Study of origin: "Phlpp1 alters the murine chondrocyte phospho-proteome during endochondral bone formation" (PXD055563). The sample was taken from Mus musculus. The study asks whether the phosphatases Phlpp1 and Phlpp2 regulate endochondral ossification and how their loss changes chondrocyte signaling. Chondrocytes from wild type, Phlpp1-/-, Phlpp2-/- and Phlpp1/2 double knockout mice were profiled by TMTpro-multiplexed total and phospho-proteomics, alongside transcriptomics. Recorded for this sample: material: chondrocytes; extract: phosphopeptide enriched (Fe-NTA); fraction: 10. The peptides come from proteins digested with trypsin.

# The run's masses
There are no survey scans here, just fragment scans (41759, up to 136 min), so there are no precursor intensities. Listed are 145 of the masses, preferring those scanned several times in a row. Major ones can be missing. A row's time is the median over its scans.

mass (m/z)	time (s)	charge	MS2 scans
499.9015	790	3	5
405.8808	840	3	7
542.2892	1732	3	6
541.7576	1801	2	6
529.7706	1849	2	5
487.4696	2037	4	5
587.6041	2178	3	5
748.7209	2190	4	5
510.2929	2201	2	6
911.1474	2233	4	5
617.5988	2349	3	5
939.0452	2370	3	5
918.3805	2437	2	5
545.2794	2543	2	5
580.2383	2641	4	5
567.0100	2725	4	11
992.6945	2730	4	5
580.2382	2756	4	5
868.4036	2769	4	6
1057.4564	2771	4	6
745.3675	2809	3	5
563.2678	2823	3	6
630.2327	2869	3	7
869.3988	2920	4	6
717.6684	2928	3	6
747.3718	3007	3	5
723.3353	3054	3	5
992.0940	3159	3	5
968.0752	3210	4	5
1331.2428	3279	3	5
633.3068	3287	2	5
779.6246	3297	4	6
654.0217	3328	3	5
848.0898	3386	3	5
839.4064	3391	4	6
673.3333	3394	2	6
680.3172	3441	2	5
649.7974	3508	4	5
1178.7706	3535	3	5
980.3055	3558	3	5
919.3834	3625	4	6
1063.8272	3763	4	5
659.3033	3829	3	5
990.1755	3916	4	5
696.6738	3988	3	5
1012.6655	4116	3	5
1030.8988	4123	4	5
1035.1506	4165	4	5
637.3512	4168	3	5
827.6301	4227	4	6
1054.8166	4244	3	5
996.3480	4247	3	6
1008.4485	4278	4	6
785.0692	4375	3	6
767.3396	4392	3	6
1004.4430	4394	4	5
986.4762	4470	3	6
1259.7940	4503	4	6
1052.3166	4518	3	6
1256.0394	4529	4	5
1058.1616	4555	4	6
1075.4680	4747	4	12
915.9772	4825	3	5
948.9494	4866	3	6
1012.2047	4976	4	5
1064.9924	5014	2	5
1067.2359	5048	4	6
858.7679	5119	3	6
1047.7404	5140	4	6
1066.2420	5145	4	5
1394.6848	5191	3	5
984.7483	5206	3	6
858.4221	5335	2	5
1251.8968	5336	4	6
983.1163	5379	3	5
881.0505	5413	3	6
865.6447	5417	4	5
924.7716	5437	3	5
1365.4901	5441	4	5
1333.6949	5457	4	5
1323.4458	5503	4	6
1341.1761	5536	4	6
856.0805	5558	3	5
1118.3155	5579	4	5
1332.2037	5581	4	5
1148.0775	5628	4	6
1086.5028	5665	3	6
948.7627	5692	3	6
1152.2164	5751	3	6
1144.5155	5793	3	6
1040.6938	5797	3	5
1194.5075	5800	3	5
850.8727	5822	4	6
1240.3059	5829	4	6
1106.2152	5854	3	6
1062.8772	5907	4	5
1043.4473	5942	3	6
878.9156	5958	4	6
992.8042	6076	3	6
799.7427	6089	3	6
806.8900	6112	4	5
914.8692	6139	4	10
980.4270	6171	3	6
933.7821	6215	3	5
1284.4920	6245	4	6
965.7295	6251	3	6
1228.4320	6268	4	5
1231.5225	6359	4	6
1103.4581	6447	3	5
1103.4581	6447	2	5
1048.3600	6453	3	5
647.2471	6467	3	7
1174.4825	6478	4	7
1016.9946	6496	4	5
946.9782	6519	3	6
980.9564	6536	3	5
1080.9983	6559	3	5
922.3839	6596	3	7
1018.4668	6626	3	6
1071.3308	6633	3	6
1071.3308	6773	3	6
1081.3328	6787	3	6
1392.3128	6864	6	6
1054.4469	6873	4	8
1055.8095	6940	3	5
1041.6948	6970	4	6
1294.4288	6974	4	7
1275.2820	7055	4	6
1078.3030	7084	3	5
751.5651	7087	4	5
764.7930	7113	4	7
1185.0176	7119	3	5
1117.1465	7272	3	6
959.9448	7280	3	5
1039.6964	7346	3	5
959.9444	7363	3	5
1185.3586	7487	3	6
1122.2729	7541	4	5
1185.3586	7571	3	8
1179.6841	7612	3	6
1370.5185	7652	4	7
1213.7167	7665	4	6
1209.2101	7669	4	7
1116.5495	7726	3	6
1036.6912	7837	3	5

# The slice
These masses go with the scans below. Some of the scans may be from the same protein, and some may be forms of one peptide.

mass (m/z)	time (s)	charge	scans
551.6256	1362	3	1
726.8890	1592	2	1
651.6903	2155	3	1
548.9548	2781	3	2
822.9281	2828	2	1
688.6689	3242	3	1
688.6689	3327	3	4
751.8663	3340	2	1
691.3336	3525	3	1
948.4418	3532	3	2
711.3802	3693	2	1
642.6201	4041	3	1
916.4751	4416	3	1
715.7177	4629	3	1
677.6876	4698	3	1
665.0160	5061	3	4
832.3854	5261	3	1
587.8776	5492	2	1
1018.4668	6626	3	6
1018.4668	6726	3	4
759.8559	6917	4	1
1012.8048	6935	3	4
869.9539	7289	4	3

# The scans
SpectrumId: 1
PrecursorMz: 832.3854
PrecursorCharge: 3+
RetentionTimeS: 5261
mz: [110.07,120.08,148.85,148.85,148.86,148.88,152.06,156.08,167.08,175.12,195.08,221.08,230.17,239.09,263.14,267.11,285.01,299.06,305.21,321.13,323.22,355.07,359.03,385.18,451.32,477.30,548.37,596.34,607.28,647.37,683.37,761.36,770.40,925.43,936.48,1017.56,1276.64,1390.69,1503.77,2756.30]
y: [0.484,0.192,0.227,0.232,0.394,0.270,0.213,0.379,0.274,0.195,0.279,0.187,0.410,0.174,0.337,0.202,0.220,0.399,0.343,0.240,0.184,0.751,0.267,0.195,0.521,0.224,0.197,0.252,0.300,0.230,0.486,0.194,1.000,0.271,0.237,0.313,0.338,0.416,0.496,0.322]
Possible identities: {"[+304.2071]-SGFSSPS[+79.9663]PSQTSSLGTAFTQH": 0.65, "[+304.2071]-SGFSSPSPSQTSS[+79.9663]LGTAFTQH": 0.10, "[+304.2071]-SGFSSPSPSQTS[+79.9663]SLGTAFTQH": 0.05}
Localization is not certain.
Fragment assignments, taking the likeliest candidate: 156.08 is y1 | 385.18 is y3 | 761.36 is y7 | 596.34 is b3 | 683.37 is b4 | 770.40 is b5 | 267.11 is y2-NH3 | 936.48 is b7-H3PO4 | 110.07 is imm H | 120.08 is imm F | 305.21 is intact tag

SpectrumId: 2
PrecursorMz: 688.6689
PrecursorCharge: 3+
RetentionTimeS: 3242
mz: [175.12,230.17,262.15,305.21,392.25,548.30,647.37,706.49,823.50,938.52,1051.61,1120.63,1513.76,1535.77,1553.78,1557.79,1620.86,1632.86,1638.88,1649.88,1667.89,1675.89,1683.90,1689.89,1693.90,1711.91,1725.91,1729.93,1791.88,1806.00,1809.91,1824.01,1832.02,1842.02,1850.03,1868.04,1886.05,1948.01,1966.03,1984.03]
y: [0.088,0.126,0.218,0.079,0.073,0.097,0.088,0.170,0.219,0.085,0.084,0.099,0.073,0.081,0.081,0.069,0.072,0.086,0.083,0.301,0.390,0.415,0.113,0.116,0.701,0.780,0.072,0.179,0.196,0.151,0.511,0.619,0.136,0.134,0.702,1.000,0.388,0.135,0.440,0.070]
Possible identities: {"[+304.2071]-SS[+79.9663]SVTS[+79.9663]IDK[+304.2071]ESR": 0.45, "[+304.2071]-SSS[+79.9663]VTS[+79.9663]IDK[+304.2071]ESR": 0.25, "[+304.2071]-SS[+79.9663]SVT[+79.9663]SIDK[+304.2071]ESR": 0.05, "[+304.2071]-SSSVT[+79.9663]S[+79.9663]IDK[+304.2071]ESR": 0.05}
Localization is not certain.
Fragment assignments, taking the likeliest candidate: 175.12 is y1 | 262.15 is y2 | 823.50 is y4 | 938.52 is y5 | 1051.61 is y6 | 392.25 is b1 | 1120.63 is y7-H3PO4 | 548.30 is b3-H3PO4 | 647.37 is b4-H3PO4 | 305.21 is intact tag

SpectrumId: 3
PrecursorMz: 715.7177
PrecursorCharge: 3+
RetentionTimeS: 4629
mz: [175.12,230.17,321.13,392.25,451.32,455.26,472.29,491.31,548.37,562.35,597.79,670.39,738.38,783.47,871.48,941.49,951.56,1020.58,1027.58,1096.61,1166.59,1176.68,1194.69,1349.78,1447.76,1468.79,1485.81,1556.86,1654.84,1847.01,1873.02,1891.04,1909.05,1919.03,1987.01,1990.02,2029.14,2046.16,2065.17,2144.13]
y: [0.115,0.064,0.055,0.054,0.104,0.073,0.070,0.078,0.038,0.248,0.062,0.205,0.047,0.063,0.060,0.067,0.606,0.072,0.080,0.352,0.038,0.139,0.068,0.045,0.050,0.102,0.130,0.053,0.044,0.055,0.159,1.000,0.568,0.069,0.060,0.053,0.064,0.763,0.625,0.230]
Possible identities: {"[+304.2071]-SVAPPDRS[+79.9663]PALPTPLSR": 0.99}
Fragment assignments: 175.12 is y1 | 472.29 is y4 | 670.39 is y6 | 783.47 is y7 | 951.56 is y9 | 1654.84 is y15 | 392.25 is b1 | 491.31 is b2 | 562.35 is b3 | 871.48 is b6 | 1027.58 is b7 | 597.79 is b8²⁺ | 738.38 is b11²⁺ | 455.26 is y4-NH3 | 1020.58 is y10-H3PO4 | 1176.68 is y11-H3PO4 | 1485.81 is y14-H3PO4 | 1556.86 is y15-H3PO4 | 1096.61 is b8-H3PO4

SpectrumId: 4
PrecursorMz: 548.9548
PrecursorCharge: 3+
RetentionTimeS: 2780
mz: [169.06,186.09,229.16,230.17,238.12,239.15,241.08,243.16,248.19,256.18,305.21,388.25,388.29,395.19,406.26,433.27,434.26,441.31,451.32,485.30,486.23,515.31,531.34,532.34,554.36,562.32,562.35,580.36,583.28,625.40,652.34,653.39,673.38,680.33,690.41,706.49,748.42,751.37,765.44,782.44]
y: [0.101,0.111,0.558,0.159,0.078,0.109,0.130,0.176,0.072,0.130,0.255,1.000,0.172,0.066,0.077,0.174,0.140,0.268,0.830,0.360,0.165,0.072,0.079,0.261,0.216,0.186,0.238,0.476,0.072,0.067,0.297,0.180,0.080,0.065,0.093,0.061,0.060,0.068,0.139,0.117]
Possible identities: {"[+304.2071]-T[+79.9663]PPAEGQEK[+304.2071]": 0.99}
Fragment assignments: 451.32 is y1 | 580.36 is y2 | 765.44 is y4 | 486.23 is b1 | 583.28 is b2 | 680.33 is b3 | 751.37 is b4 | 562.35 is y2-H2O | 690.41 is y3-H2O | 748.42 is y4-NH3 | 485.30 is b2-H3PO4 | 653.39 is b4-H3PO4 | 782.44 is b5-H3PO4 | 652.34 is a3 | 395.19 is PPAE internal | 305.21 is intact tag

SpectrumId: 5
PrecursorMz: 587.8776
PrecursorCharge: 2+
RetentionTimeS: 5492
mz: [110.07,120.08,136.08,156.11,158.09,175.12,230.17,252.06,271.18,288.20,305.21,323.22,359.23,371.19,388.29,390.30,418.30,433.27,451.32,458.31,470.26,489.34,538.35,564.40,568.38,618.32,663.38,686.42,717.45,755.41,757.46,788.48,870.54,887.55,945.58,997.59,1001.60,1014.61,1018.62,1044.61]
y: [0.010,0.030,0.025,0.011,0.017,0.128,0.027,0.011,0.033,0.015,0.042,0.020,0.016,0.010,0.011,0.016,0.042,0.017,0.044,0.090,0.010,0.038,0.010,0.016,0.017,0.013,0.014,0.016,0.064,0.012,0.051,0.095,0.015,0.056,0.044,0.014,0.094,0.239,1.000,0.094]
Possible identities: {"[+304.2071]-LAVEAVLR": 0.99}
Fragment assignments: 175.12 is y1 | 288.20 is y2 | 458.31 is y4 | 686.42 is y6 | 757.46 is y7 | 418.30 is b1 | 489.34 is b2 | 717.45 is b4 | 788.48 is b5 | 887.55 is b6 | 158.09 is y1-NH3 | 271.18 is y2-NH3 | 390.30 is a1 | 371.19 is AVEA internal | 305.21 is intact tag

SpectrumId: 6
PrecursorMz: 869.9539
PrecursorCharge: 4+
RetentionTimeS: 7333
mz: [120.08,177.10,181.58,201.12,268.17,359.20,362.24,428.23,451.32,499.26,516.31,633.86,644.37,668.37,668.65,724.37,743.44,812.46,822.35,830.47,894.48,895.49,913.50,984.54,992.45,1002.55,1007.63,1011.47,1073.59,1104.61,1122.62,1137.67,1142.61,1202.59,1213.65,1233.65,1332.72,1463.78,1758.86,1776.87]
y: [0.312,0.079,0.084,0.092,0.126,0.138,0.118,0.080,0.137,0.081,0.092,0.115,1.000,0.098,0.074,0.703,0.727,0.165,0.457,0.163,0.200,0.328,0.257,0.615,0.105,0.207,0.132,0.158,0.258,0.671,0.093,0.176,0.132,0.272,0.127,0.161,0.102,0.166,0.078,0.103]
Possible identities: not identified

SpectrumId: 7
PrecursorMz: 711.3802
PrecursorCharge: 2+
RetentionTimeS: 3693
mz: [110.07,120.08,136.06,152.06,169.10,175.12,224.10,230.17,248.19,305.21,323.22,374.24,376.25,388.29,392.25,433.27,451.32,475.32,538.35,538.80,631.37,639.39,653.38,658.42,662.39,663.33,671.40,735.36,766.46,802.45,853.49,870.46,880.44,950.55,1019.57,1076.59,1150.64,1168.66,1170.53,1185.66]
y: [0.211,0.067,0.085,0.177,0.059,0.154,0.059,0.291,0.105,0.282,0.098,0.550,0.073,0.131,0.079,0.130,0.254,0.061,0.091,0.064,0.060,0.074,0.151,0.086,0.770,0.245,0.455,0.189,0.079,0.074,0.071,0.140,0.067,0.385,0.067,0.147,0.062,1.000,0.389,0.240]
Possible identities: {"[+304.2071]-S[+79.9663]PSLDSK[+304.2071]": 0.99}
Fragment assignments: 451.32 is y1 | 538.35 is y2 | 653.38 is y3 | 766.46 is y4 | 853.49 is y5 | 950.55 is y6 | 662.39 is precursor-H3PO4²⁺ | 305.21 is intact tag

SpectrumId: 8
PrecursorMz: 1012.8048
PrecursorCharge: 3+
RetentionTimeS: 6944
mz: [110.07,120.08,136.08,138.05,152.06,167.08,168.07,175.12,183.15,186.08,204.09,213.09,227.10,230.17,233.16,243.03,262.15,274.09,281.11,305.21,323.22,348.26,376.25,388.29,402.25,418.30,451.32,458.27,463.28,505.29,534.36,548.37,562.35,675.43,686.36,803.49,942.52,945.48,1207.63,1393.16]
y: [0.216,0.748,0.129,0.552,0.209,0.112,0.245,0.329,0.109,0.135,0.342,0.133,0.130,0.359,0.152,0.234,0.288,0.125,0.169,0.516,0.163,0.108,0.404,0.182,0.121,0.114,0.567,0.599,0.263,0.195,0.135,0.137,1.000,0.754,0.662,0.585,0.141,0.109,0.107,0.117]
Possible identities: {"[+304.2071]-ASVLQMDS[+79.9663]SIFLDDDSNQPMPVSR": 0.50, "[+304.2071]-ASVLQMDSSIFLDDDS[+79.9663]NQPMPVSR": 0.20, "[+304.2071]-ASVLQMDSS[+79.9663]IFLDDDSNQPMPVSR": 0.15}
Localization is not certain.
Fragment assignments, taking the likeliest candidate: 175.12 is y1 | 262.15 is y2 | 458.27 is y4 | 686.36 is y6 | 376.25 is b1 | 463.28 is b2 | 562.35 is b3 | 675.43 is b4 | 803.49 is b5 | 348.26 is a1 | 534.36 is a3 | 120.08 is imm F | 305.21 is intact tag

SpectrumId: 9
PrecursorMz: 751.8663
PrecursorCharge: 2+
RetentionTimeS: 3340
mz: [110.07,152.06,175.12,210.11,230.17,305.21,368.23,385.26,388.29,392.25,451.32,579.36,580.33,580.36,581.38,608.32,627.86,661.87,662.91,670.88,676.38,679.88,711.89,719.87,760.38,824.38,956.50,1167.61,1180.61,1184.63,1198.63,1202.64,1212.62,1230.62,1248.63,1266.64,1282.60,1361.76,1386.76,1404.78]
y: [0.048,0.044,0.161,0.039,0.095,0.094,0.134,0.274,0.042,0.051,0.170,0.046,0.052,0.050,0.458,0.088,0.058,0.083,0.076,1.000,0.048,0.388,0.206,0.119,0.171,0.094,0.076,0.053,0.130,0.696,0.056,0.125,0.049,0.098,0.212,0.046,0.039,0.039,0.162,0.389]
Possible identities: {"[+304.2071]-SSEM[+15.9949]S[+79.9663]PVPLR": 0.98}
Fragment assignments: 175.12 is y1 | 385.26 is y3 | 581.38 is y5 | 392.25 is b1 | 608.32 is b3 | 368.23 is y3-NH3 | 824.38 is b5-H3PO4 | 580.33 is a3 | 719.87 is precursor-CH4SO²⁺ | 305.21 is intact tag

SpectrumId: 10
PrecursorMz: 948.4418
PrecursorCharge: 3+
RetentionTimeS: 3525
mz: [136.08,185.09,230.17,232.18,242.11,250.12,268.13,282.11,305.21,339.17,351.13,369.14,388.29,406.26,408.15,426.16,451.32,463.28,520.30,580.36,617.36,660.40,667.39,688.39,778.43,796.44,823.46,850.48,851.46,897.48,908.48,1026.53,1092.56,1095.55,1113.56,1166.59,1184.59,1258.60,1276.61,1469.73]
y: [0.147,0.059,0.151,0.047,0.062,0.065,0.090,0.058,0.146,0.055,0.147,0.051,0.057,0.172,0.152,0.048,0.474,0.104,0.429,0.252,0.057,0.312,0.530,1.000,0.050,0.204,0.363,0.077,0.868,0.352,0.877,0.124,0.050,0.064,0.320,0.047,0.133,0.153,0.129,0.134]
Possible identities: {"[+304.2071]-TGGPAYGPSS[+79.9663]DPSTASETESEK[+304.2071]": 0.85, "[+304.2071]-TGGPAYGPS[+79.9663]SDPSTASETESEK[+304.2071]": 0.10}
Localization is not certain.
Fragment assignments, taking the likeliest candidate: 451.32 is y1 | 580.36 is y2 | 667.39 is y3 | 796.44 is y4 | 897.48 is y5 | 1026.53 is y6 | 1113.56 is y7 | 1184.59 is y8 | 1469.73 is y11 | 406.26 is b1 | 463.28 is b2 | 520.30 is b3 | 617.36 is b4 | 688.39 is b5 | 851.46 is b6 | 908.48 is b7 | 1092.56 is b9 | 778.43 is y4-H2O | 1095.55 is y7-H2O | 1166.59 is y8-H2O | 1276.61 is b11-H3PO4 | 660.40 is a5 | 823.46 is a6 | 185.09 is PS internal | 242.11 is GPS internal | 136.08 is imm Y | 305.21 is intact tag

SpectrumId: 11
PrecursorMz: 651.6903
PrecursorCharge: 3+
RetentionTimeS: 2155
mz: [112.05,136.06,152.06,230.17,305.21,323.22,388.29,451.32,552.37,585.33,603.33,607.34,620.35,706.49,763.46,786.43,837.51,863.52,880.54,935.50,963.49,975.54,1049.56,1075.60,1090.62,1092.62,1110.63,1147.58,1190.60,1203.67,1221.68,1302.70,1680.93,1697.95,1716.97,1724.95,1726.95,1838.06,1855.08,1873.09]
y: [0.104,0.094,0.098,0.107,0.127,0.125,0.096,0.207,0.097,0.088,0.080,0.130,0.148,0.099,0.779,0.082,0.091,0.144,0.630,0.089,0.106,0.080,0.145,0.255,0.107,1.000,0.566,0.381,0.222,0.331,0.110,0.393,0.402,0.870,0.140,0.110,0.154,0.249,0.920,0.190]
Possible identities: {"[+304.2071]-RRPPS[+79.9663]PDPNTK[+304.2071]": 0.90}
Fragment assignments: 451.32 is y1 | 552.37 is y2 | 763.46 is y4 | 975.54 is y6 | 1190.60 is b7 | 880.54 is b5-H3PO4 | 1092.62 is b7-H3PO4 | 305.21 is intact tag

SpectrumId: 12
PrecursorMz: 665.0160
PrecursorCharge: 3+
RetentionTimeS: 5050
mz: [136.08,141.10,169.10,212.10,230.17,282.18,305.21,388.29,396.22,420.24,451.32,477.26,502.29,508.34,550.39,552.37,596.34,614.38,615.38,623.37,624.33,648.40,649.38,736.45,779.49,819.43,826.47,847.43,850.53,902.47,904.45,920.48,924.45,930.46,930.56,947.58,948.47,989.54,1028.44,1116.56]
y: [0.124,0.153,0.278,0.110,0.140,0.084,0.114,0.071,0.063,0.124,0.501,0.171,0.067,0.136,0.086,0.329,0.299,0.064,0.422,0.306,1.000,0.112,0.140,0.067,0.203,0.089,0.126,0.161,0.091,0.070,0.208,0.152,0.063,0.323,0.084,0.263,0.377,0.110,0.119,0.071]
Possible identities: {"[+304.2071]-DGFPS[+79.9663]GTPALNTK[+304.2071]": 0.90, "[+304.2071]-DGFPSGT[+79.9663]PALNTK[+304.2071]": 0.05}
Localization is not certain.
Fragment assignments, taking the likeliest candidate: 451.32 is y1 | 552.37 is y2 | 779.49 is y4 | 850.53 is y5 | 947.58 is y6 | 420.24 is b1 | 477.26 is b2 | 624.33 is b3 | 648.40 is y3-H2O | 649.38 is y3-NH3 | 930.56 is y6-NH3 | 847.43 is b6-H3PO4 | 948.47 is b7-H3PO4 | 1028.44 is b7-H2O | 1116.56 is b9-H3PO4 | 596.34 is a3 | 141.10 is PA-CO internal | 169.10 is PA internal | 282.18 is PAL internal | 396.22 is PALN internal | 305.21 is intact tag

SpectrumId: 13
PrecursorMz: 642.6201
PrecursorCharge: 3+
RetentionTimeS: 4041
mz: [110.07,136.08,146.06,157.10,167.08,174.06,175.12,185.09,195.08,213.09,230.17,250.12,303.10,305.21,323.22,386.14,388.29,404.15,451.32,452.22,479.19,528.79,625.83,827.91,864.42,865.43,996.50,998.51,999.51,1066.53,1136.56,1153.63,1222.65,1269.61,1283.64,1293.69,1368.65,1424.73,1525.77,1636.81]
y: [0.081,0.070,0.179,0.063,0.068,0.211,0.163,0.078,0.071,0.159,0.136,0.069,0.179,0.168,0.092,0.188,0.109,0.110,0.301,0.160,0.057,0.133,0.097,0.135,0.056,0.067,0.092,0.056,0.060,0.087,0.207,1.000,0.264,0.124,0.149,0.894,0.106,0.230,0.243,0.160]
Possible identities: {"[+42.0106]-METMAS[+79.9663]PGK[+304.2071]DNYR": 0.99}
Fragment assignments: 175.12 is y1 | 452.22 is y3 | 528.79 is y6²⁺ | 1153.63 is y7 | 174.06 is b1 | 303.10 is b2 | 404.15 is b3 | 1222.65 is y8-H3PO4 | 1293.69 is y9-H3PO4 | 1424.73 is y10-H3PO4 | 1525.77 is y11-H3PO4 | 827.91 is y12-H3PO4²⁺ | 386.14 is b3-H2O | 146.06 is a1 | 136.08 is imm Y | 305.21 is intact tag

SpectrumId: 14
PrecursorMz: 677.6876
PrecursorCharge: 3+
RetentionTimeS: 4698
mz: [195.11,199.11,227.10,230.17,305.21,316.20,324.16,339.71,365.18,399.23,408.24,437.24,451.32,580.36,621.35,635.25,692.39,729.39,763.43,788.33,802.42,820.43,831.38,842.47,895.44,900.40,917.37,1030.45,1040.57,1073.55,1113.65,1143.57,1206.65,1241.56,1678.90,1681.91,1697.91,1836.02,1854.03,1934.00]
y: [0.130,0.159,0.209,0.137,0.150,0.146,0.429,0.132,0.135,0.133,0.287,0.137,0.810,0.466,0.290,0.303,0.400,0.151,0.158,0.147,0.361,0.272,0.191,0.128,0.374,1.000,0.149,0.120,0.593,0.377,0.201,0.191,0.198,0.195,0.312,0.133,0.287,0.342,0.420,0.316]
Possible identities: {"[+42.0106]-AS[+79.9663]PRTPVSPPELPEK[+304.2071]": 0.65, "[+42.0106]-ASPRT[+79.9663]PVSPPELPEK[+304.2071]": 0.25}
Localization is not certain.
Fragment assignments, taking the likeliest candidate: 451.32 is y1 | 580.36 is y2 | 1113.65 is y7 | 635.25 is b5 | 831.38 is b7 | 1241.56 is b11 | 820.43 is b8-H3PO4 | 900.40 is b8-H2O | 1143.57 is b11-H3PO4 | 324.16 is PPE internal | 437.24 is PPEL internal | 305.21 is intact tag

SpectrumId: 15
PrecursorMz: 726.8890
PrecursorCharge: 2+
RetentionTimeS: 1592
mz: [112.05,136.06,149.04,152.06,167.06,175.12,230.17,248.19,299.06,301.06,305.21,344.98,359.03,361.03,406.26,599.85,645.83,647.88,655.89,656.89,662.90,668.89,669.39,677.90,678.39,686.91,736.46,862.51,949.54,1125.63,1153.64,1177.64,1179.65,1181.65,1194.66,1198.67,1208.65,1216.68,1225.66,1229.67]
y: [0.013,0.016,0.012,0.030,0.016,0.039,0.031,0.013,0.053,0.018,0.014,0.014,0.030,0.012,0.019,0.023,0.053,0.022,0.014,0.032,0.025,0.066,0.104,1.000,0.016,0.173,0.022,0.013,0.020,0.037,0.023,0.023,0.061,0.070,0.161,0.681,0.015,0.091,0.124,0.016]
Possible identities: {"[+304.2071]-TSGS[+79.9663]K[+304.2071]ER": 0.70, "[+304.2071]-TS[+79.9663]GSK[+304.2071]ER": 0.25}
Localization is not certain.
Fragment assignments, taking the likeliest candidate: 175.12 is y1 | 736.46 is y3 | 406.26 is b1 | 862.51 is y5-H3PO4 | 949.54 is y6-H3PO4 | 677.90 is precursor-H3PO4²⁺ | 305.21 is intact tag

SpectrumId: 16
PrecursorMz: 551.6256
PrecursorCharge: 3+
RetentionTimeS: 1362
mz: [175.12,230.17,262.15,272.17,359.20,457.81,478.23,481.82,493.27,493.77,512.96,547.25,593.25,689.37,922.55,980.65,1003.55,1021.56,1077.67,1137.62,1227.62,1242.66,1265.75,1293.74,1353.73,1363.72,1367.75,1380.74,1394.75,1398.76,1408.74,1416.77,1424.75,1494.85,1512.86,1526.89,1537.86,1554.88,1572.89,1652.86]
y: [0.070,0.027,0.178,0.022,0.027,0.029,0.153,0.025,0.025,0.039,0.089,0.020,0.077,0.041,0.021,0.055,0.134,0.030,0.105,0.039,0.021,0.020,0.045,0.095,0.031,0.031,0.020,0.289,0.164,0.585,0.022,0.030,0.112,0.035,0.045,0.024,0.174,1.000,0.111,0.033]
Possible identities: {"[+304.2071]-K[+304.2071]S[+79.9663]RDSESR": 0.99}
Fragment assignments: 175.12 is y1 | 262.15 is y2 | 478.23 is y4 | 593.25 is y5 | 481.82 is b3-H3PO4²⁺ | 1077.67 is b4-H3PO4 | 1293.74 is b6-H3PO4 | 1652.86 is precursor

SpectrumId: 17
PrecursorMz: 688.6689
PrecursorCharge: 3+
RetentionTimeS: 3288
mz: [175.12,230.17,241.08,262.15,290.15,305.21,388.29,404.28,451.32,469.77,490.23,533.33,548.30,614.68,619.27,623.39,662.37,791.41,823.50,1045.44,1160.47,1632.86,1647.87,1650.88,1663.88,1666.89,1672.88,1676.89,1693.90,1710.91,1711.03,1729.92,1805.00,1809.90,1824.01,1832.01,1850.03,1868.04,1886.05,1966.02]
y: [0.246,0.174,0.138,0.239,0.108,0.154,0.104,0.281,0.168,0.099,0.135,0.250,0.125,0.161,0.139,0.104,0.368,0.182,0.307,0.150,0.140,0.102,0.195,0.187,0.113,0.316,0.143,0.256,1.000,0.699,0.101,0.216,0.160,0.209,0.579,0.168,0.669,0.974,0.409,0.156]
Possible identities: {"[+304.2071]-SS[+79.9663]SVTS[+79.9663]IDK[+304.2071]ESR": 0.20, "[+304.2071]-SS[+79.9663]SVT[+79.9663]SIDK[+304.2071]ESR": 0.15, "[+304.2071]-S[+79.9663]SSVTS[+79.9663]IDK[+304.2071]ESR": 0.15, "[+304.2071]-S[+79.9663]SSVT[+79.9663]SIDK[+304.2071]ESR": 0.15}
Localization is not certain.
Fragment assignments, taking the likeliest candidate: 175.12 is y1 | 262.15 is y2 | 823.50 is y4 | 469.77 is y5²⁺ | 548.30 is b3-H3PO4 | 305.21 is intact tag

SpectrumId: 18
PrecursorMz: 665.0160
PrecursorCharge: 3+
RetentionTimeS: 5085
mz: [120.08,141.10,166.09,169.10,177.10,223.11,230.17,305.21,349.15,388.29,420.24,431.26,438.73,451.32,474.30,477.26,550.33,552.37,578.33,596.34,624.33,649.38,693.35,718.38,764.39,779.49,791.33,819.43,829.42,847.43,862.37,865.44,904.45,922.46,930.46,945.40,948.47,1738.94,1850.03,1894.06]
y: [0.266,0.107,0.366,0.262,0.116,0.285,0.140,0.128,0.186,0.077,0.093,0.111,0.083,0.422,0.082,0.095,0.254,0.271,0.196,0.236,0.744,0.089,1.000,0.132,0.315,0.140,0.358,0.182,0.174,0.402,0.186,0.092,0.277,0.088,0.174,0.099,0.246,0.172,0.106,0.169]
The same precursor as scan 12. A modification may sit on another residue here, which would move the fragments between the two sites. The peaks in common include that scan's b1, b2, b3, y1, y2 and y4.
Possible identities: {"[+304.2071]-DGFPSGT[+79.9663]PALNTK[+304.2071]": 0.55, "[+304.2071]-DGFPS[+79.9663]GTPALNTK[+304.2071]": 0.40}
Localization is not certain.
Fragment assignments, taking the likeliest candidate: 451.32 is y1 | 552.37 is y2 | 779.49 is y4 | 474.30 is y6²⁺ | 420.24 is b1 | 477.26 is b2 | 624.33 is b3 | 865.44 is b6 | 649.38 is y3-NH3 | 847.43 is b6-H2O | 948.47 is b7-H3PO4 | 596.34 is a3 | 120.08 is imm F | 305.21 is intact tag

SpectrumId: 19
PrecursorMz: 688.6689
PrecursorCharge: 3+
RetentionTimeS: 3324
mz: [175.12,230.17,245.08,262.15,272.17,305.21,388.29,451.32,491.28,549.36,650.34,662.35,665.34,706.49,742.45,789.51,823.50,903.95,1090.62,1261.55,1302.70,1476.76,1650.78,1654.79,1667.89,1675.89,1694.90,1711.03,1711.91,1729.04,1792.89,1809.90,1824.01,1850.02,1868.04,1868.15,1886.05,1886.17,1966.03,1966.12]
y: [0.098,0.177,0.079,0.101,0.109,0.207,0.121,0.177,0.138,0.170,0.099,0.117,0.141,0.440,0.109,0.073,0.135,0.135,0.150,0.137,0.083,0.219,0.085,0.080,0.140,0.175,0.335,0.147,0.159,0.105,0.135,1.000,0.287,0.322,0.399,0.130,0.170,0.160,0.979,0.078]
Possible identities: {"[+304.2071]-S[+79.9663]S[+79.9663]SVTSIDK[+304.2071]ESR": 0.15, "[+304.2071]-SS[+79.9663]SVTS[+79.9663]IDK[+304.2071]ESR": 0.10, "[+304.2071]-S[+79.9663]SS[+79.9663]VTSIDK[+304.2071]ESR": 0.10, "[+304.2071]-S[+79.9663]SSVTS[+79.9663]IDK[+304.2071]ESR": 0.10}
Localization is not certain.
Fragment assignments, taking the likeliest candidate: 175.12 is y1 | 262.15 is y2 | 823.50 is y4 | 305.21 is intact tag

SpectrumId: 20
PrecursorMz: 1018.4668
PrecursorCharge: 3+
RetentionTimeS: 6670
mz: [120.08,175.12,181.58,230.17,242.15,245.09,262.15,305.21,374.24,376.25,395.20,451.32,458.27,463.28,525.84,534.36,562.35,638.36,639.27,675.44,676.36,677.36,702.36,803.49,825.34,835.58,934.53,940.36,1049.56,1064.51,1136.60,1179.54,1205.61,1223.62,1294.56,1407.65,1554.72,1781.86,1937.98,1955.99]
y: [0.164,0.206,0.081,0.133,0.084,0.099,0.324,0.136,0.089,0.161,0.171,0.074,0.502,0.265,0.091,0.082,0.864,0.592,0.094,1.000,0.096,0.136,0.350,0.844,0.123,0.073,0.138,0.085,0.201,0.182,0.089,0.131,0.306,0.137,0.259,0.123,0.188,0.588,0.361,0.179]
Possible identities: {"[+304.2071]-ASVLQMDSSIFLDDDS[+79.9663]N[+0.9840]QPM[+15.9949]PVSR": 0.35, "[+304.2071]-ASVLQMDSSIFLDDDS[+79.9663]NQPM[+15.9949]PVSR selected as M+1": 0.30, "[+304.2071]-ASVLQMDSSIFLDDDS[+79.9663]NQ[+0.9840]PM[+15.9949]PVSR": 0.25}
The 1 Da shift has two readings: isotope or deamidation.
Fragment assignments, taking the likeliest candidate: 175.12 is y1 | 262.15 is y2 | 458.27 is y4 | 702.36 is y6 | 376.25 is b1 | 463.28 is b2 | 562.35 is b3 | 675.44 is b4 | 803.49 is b5 | 934.53 is b6 | 1049.56 is b7 | 1136.60 is b8 | 1223.62 is b9 | 638.36 is y6-CH4SO | 1205.61 is b9-H2O | 534.36 is a3 | 242.15 is LQ internal | 245.09 is PM[+15.9949] internal | 120.08 is imm F | 305.21 is intact tag

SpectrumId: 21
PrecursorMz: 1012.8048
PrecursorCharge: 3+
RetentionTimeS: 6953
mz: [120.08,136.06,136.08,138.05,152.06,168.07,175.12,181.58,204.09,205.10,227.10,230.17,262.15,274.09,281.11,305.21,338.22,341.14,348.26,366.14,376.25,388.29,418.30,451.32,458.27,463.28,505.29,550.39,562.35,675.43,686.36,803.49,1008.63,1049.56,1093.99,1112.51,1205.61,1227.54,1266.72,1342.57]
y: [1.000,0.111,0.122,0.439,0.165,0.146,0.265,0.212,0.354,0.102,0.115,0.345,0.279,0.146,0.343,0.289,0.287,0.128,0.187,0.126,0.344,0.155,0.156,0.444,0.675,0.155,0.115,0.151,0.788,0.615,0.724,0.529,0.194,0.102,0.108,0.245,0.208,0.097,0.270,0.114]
Possible identities: {"[+304.2071]-ASVLQMDSSIFLDDDS[+79.9663]NQPMPVSR": 0.98}
Fragment assignments: 175.12 is y1 | 262.15 is y2 | 458.27 is y4 | 686.36 is y6 | 376.25 is b1 | 463.28 is b2 | 562.35 is b3 | 675.43 is b4 | 803.49 is b5 | 1049.56 is b7 | 1112.51 is y10-H3PO4 | 1227.54 is y11-H3PO4 | 1342.57 is y12-H3PO4 | 1205.61 is b9-H2O | 348.26 is a1 | 120.08 is imm F | 305.21 is intact tag

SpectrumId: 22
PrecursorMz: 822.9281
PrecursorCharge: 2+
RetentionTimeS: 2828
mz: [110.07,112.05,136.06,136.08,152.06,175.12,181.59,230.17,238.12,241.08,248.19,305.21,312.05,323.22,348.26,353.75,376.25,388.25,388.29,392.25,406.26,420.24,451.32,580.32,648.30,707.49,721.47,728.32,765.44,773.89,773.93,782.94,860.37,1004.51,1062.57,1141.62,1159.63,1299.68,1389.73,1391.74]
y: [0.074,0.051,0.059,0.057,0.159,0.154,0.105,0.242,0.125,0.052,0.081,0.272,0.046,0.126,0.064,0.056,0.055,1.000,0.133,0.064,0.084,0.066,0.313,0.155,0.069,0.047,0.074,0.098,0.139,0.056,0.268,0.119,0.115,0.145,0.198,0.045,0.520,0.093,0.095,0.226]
Possible identities: {"[+304.2071]-T[+79.9663]PPAEGQEK[+304.2071]": 0.99}
Fragment assignments: 451.32 is y1 | 765.44 is y4 | 1062.57 is y7 | 1159.63 is y8 | 580.32 is y8²⁺ | 1141.62 is y8-H2O | 773.93 is precursor-H3PO4²⁺ | 305.21 is intact tag

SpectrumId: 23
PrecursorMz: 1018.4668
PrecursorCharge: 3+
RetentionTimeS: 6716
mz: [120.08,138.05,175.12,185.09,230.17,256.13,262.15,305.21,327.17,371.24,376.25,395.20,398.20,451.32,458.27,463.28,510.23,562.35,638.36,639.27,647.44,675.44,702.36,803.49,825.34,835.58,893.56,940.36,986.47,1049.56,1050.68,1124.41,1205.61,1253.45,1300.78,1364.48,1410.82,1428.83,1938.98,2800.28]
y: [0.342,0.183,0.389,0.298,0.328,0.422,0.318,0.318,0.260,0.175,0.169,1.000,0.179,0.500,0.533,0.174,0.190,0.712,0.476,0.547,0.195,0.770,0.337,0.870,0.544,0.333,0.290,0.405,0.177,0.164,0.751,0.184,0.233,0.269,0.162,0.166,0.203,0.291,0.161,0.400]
Possible identities: {"[+304.2071]-ASVLQMDS[+79.9663]SIFLDDDSN[+0.9840]QPM[+15.9949]PVSR": 0.30, "[+304.2071]-ASVLQMDS[+79.9663]SIFLDDDSNQPM[+15.9949]PVSR selected as M+1": 0.20, "[+304.2071]-ASVLQMDS[+79.9663]SIFLDDDSNQ[+0.9840]PM[+15.9949]PVSR": 0.15, "[+304.2071]-ASVLQMDSSIFLDDDS[+79.9663]NQPM[+15.9949]PVSR selected as M+1": 0.10}
Fragment assignments, taking the likeliest candidate: 175.12 is y1 | 262.15 is y2 | 458.27 is y4 | 702.36 is y6 | 376.25 is b1 | 463.28 is b2 | 562.35 is b3 | 675.44 is b4 | 803.49 is b5 | 1049.56 is b7 | 638.36 is y6-CH4SO | 1205.61 is b9-H3PO4 | 647.44 is a4 | 120.08 is imm F | 305.21 is intact tag

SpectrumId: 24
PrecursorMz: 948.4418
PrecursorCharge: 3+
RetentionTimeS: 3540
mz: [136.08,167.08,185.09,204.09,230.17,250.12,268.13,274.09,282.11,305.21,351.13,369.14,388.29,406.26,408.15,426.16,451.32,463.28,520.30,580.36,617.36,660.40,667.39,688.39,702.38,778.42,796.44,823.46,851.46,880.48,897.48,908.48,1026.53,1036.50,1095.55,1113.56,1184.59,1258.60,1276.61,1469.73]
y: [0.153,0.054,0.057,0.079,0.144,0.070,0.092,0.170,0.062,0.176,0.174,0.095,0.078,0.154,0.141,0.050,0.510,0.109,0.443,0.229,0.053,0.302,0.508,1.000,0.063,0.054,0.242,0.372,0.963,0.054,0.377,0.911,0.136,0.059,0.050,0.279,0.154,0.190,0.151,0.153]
Same precursor as scan 10 and at about the same time. A modification may sit on another residue here, which would move the fragments between the two sites. Recurring here: scan 10's y2, y3, y4, y5, y6, y7, y8 and y11.
Possible identities: {"[+304.2071]-TGGPAYGPS[+79.9663]SDPSTASETESEK[+304.2071]": 0.55, "[+304.2071]-TGGPAYGPSS[+79.9663]DPSTASETESEK[+304.2071]": 0.45}
Localization is not certain.
Fragment assignments, taking the likeliest candidate: 451.32 is y1 | 580.36 is y2 | 667.39 is y3 | 796.44 is y4 | 897.48 is y5 | 1026.53 is y6 | 1113.56 is y7 | 1184.59 is y8 | 1469.73 is y11 | 406.26 is b1 | 463.28 is b2 | 520.30 is b3 | 617.36 is b4 | 688.39 is b5 | 851.46 is b6 | 908.48 is b7 | 778.42 is y4-H2O | 1095.55 is y7-H2O | 1276.61 is b11-H3PO4 | 660.40 is a5 | 823.46 is a6 | 880.48 is a7 | 167.08 is PS-H2O internal | 185.09 is PS internal | 136.08 is imm Y | 305.21 is intact tag

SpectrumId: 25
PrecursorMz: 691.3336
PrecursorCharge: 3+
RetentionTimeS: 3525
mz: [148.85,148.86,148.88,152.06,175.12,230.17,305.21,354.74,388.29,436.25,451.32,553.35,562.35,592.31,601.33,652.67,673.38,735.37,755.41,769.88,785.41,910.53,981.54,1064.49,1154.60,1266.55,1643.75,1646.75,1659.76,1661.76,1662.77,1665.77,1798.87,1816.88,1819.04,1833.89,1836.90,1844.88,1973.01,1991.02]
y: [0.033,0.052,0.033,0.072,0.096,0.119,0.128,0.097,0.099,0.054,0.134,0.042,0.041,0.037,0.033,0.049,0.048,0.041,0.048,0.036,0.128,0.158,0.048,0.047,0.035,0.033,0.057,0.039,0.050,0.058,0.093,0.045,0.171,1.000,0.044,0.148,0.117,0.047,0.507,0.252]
Possible identities: {"[+304.2071]-MS[+79.9663]SVEEDSDTK[+304.2071]R": 0.80, "[+304.2071]-MSS[+79.9663]VEEDSDTK[+304.2071]R": 0.05}
Localization is not certain.
Fragment assignments, taking the likeliest candidate: 175.12 is y1 | 354.74 is y3²⁺ | 910.53 is y5 | 1154.60 is y7 | 735.37 is y10²⁺ | 436.25 is b1 | 769.88 is y11-H3PO4²⁺ | 592.31 is b3-H3PO4 | 1064.49 is b7-H3PO4 | 1266.55 is b9-H3PO4 | 305.21 is intact tag

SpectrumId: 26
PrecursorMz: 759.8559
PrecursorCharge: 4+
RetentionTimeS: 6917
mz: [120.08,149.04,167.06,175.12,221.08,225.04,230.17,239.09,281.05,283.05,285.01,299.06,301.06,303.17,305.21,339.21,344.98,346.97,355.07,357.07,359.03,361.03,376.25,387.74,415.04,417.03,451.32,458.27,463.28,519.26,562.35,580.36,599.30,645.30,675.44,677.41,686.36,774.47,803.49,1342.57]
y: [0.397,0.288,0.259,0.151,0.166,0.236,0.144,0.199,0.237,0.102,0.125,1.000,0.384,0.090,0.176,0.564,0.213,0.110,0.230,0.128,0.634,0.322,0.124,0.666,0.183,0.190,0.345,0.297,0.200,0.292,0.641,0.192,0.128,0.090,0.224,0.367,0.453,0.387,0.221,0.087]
Possible identities: {"[+304.2071]-ASVLQMDSSIFLDDDS[+79.9663]NQPMPVSR": 0.40, "[+304.2071]-ASVLQMDS[+79.9663]SIFLDDDSNQPMPVSR": 0.30, "[+304.2071]-ASVLQMDSS[+79.9663]IFLDDDSNQPMPVSR": 0.20}
Localization is not certain.
Fragment assignments, taking the likeliest candidate: 175.12 is y1 | 458.27 is y4 | 686.36 is y6 | 376.25 is b1 | 463.28 is b2 | 562.35 is b3 | 675.44 is b4 | 803.49 is b5 | 1342.57 is y12-H3PO4 | 120.08 is imm F | 305.21 is intact tag

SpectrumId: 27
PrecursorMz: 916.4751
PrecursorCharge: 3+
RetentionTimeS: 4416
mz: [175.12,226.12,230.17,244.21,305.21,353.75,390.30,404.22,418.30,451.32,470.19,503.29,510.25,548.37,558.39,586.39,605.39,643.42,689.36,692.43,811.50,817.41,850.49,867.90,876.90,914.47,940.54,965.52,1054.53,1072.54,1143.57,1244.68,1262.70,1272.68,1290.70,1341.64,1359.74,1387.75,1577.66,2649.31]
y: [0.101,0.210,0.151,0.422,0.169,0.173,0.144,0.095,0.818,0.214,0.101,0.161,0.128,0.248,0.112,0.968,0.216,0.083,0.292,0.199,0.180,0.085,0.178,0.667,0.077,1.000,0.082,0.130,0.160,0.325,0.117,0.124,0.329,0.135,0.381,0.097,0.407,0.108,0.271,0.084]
Possible identities: {"[+304.2071]-RLSSVS[+79.9663]GSTEPPSLDGTSGPK[+304.2071]": 0.30, "[+304.2071]-RLS[+79.9663]SVSGSTEPPSLDGTSGPK[+304.2071]": 0.20, "[+304.2071]-RLSSVSGS[+79.9663]TEPPSLDGTSGPK[+304.2071]": 0.15, "[+304.2071]-RLSS[+79.9663]VSGSTEPPSLDGTSGPK[+304.2071]": 0.10}
Localization is not certain.
Fragment assignments, taking the likeliest candidate: 451.32 is y1 | 548.37 is y2 | 605.39 is y3 | 692.43 is y4 | 850.49 is y6 | 965.52 is y7 | 1262.70 is y10 | 1359.74 is y11 | 1244.68 is y10-H2O | 643.42 is b3-H2O | 1054.53 is b7-NH3 | 1290.70 is b10-H3PO4 | 1387.75 is b11-H3PO4 | 510.25 is PPSLD internal | 305.21 is intact tag

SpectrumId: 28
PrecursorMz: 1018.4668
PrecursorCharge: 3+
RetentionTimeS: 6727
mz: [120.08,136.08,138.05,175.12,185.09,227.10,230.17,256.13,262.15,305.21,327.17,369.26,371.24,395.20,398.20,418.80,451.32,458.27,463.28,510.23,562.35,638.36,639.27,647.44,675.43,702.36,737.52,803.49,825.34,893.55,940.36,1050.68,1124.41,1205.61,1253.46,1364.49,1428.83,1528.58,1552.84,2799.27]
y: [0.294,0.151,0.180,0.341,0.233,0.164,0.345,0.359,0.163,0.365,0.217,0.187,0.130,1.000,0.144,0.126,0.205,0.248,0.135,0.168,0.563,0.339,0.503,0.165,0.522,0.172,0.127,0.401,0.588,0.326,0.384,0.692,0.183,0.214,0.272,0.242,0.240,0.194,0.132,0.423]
Possible identities: {"[+304.2071]-ASVLQMDS[+79.9663]SIFLDDDSN[+0.9840]QPM[+15.9949]PVSR": 0.30, "[+304.2071]-ASVLQMDS[+79.9663]SIFLDDDSNQPM[+15.9949]PVSR selected as M+1": 0.25, "[+304.2071]-ASVLQMDS[+79.9663]SIFLDDDSNQ[+0.9840]PM[+15.9949]PVSR": 0.15, "[+304.2071]-ASVLQMDSSIFLDDDS[+79.9663]NQPM[+15.9949]PVSR selected as M+1": 0.10}
Fragment assignments, taking the likeliest candidate: 175.12 is y1 | 262.15 is y2 | 458.27 is y4 | 702.36 is y6 | 463.28 is b2 | 562.35 is b3 | 675.43 is b4 | 803.49 is b5 | 638.36 is y6-CH4SO | 1205.61 is b9-H3PO4 | 647.44 is a4 | 120.08 is imm F | 305.21 is intact tag

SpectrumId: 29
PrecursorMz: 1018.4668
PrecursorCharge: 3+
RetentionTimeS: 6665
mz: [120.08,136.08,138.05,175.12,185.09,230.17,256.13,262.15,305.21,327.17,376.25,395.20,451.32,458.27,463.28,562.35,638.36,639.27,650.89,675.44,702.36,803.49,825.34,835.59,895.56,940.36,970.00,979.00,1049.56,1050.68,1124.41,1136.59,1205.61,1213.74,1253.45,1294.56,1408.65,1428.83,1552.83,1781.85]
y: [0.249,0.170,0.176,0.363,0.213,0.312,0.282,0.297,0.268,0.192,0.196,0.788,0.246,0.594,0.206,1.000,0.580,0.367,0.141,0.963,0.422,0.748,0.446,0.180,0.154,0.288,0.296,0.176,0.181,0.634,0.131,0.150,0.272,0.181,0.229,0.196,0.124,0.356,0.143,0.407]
Possible identities: {"[+304.2071]-ASVLQMDSSIFLDDDS[+79.9663]N[+0.9840]QPM[+15.9949]PVSR": 0.35, "[+304.2071]-ASVLQMDSSIFLDDDS[+79.9663]NQPM[+15.9949]PVSR selected as M+1": 0.25, "[+304.2071]-ASVLQMDSSIFLDDDS[+79.9663]NQ[+0.9840]PM[+15.9949]PVSR": 0.20, "[+304.2071]-ASVLQMDSS[+79.9663]IFLDDDSNQPM[+15.9949]PVSR selected as M+1": 0.10}
Fragment assignments, taking the likeliest candidate: 175.12 is y1 | 262.15 is y2 | 458.27 is y4 | 702.36 is y6 | 376.25 is b1 | 463.28 is b2 | 562.35 is b3 | 675.44 is b4 | 803.49 is b5 | 1049.56 is b7 | 1136.59 is b8 | 638.36 is y6-CH4SO | 1205.61 is b9-H2O | 120.08 is imm F | 305.21 is intact tag

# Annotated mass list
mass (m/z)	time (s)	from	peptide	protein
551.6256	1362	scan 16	[+304.2071]-K[+304.2071]S[+79.9663]RDSESR	Safb
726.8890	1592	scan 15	[+304.2071]-TSGS[+79.9663]K[+304.2071]ER (site uncertain)	Safb (or a close relative)
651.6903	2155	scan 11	[+304.2071]-RRPPS[+79.9663]PDPNTK[+304.2071]	Sptbn1
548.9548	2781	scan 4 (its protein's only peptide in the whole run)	[+304.2071]-T[+79.9663]PPAEGQEK[+304.2071]	Tsnax (rests on one peptide)
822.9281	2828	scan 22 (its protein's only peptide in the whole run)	[+304.2071]-T[+79.9663]PPAEGQEK[+304.2071]	Tsnax (rests on one peptide)
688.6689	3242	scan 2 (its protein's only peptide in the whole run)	[+304.2071]-SS[+79.9663]SVTS[+79.9663]IDK[+304.2071]ESR (site uncertain)	Stxbp5 (rests on one peptide)
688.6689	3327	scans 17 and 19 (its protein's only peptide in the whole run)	[+304.2071]-SS[+79.9663]SVTS[+79.9663]IDK[+304.2071]ESR (only a guess)	Stxbp5, if the peptide is right (rests on one peptide)
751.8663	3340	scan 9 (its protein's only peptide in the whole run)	[+304.2071]-SSEM[+15.9949]S[+79.9663]PVPLR	Rapgef6 (rests on one peptide)
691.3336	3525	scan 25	[+304.2071]-MS[+79.9663]SVEEDSDTK[+304.2071]R (site uncertain)	Safb
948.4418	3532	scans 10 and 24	[+304.2071]-TGGPAYGPSS[+79.9663]DPSTASETESEK[+304.2071] (site uncertain)	Fxr2
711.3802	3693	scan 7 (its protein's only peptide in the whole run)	[+304.2071]-S[+79.9663]PSLDSK[+304.2071]	Tspan9 (rests on one peptide)
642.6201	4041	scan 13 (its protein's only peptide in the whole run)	[+42.0106]-METMAS[+79.9663]PGK[+304.2071]DNYR	Kpna6 (rests on one peptide)
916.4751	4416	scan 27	[+304.2071]-RLSSVS[+79.9663]GSTEPPSLDGTSGPK[+304.2071] (only a guess)	Caskin2, if the peptide is right
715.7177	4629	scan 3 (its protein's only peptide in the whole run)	[+304.2071]-SVAPPDRS[+79.9663]PALPTPLSR	Cnnm4 (rests on one peptide)
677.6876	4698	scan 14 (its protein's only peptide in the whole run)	[+42.0106]-AS[+79.9663]PRTPVSPPELPEK[+304.2071] (site uncertain)	Eef1akmt4 (or a close relative) (rests on one peptide)
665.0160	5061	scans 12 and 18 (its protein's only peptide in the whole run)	[+304.2071]-DGFPS[+79.9663]GTPALNTK[+304.2071] (site uncertain)	Pak2 (rests on one peptide)
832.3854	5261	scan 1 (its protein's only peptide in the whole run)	[+304.2071]-SGFSSPS[+79.9663]PSQTSSLGTAFTQH (site uncertain)	Nfia (rests on one peptide)
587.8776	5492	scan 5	[+304.2071]-LAVEAVLR	Cct2
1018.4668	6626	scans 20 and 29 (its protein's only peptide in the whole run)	[+304.2071]-ASVLQMDSSIFLDDDS[+79.9663]N[+0.9840]QPM[+15.9949]PVSR (uncertain)	UPF0688 protein C1orf174 homolog (Q80WR5) (rests on one peptide)
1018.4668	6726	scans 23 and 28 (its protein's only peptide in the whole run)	[+304.2071]-ASVLQMDS[+79.9663]SIFLDDDSN[+0.9840]QPM[+15.9949]PVSR (only a guess)	UPF0688 protein C1orf174 homolog (Q80WR5), if the peptide is right (rests on one peptide)
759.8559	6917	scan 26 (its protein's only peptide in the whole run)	[+304.2071]-ASVLQMDSSIFLDDDS[+79.9663]NQPMPVSR (site uncertain)	UPF0688 protein C1orf174 homolog (Q80WR5) (rests on one peptide)
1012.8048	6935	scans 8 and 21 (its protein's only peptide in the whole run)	[+304.2071]-ASVLQMDSSIFLDDDS[+79.9663]NQPMPVSR	UPF0688 protein C1orf174 homolog (Q80WR5) (rests on one peptide)
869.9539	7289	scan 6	not assigned	-

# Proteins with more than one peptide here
- Scans 15, 16 and 25: 3 peptides of Scaffold attachment factor B1 (Safb, D3YXK2). These scans cover residues 404-415, 601-607 and 635-642 of its 937 residues. 1 of the peptides could also come from a close relative.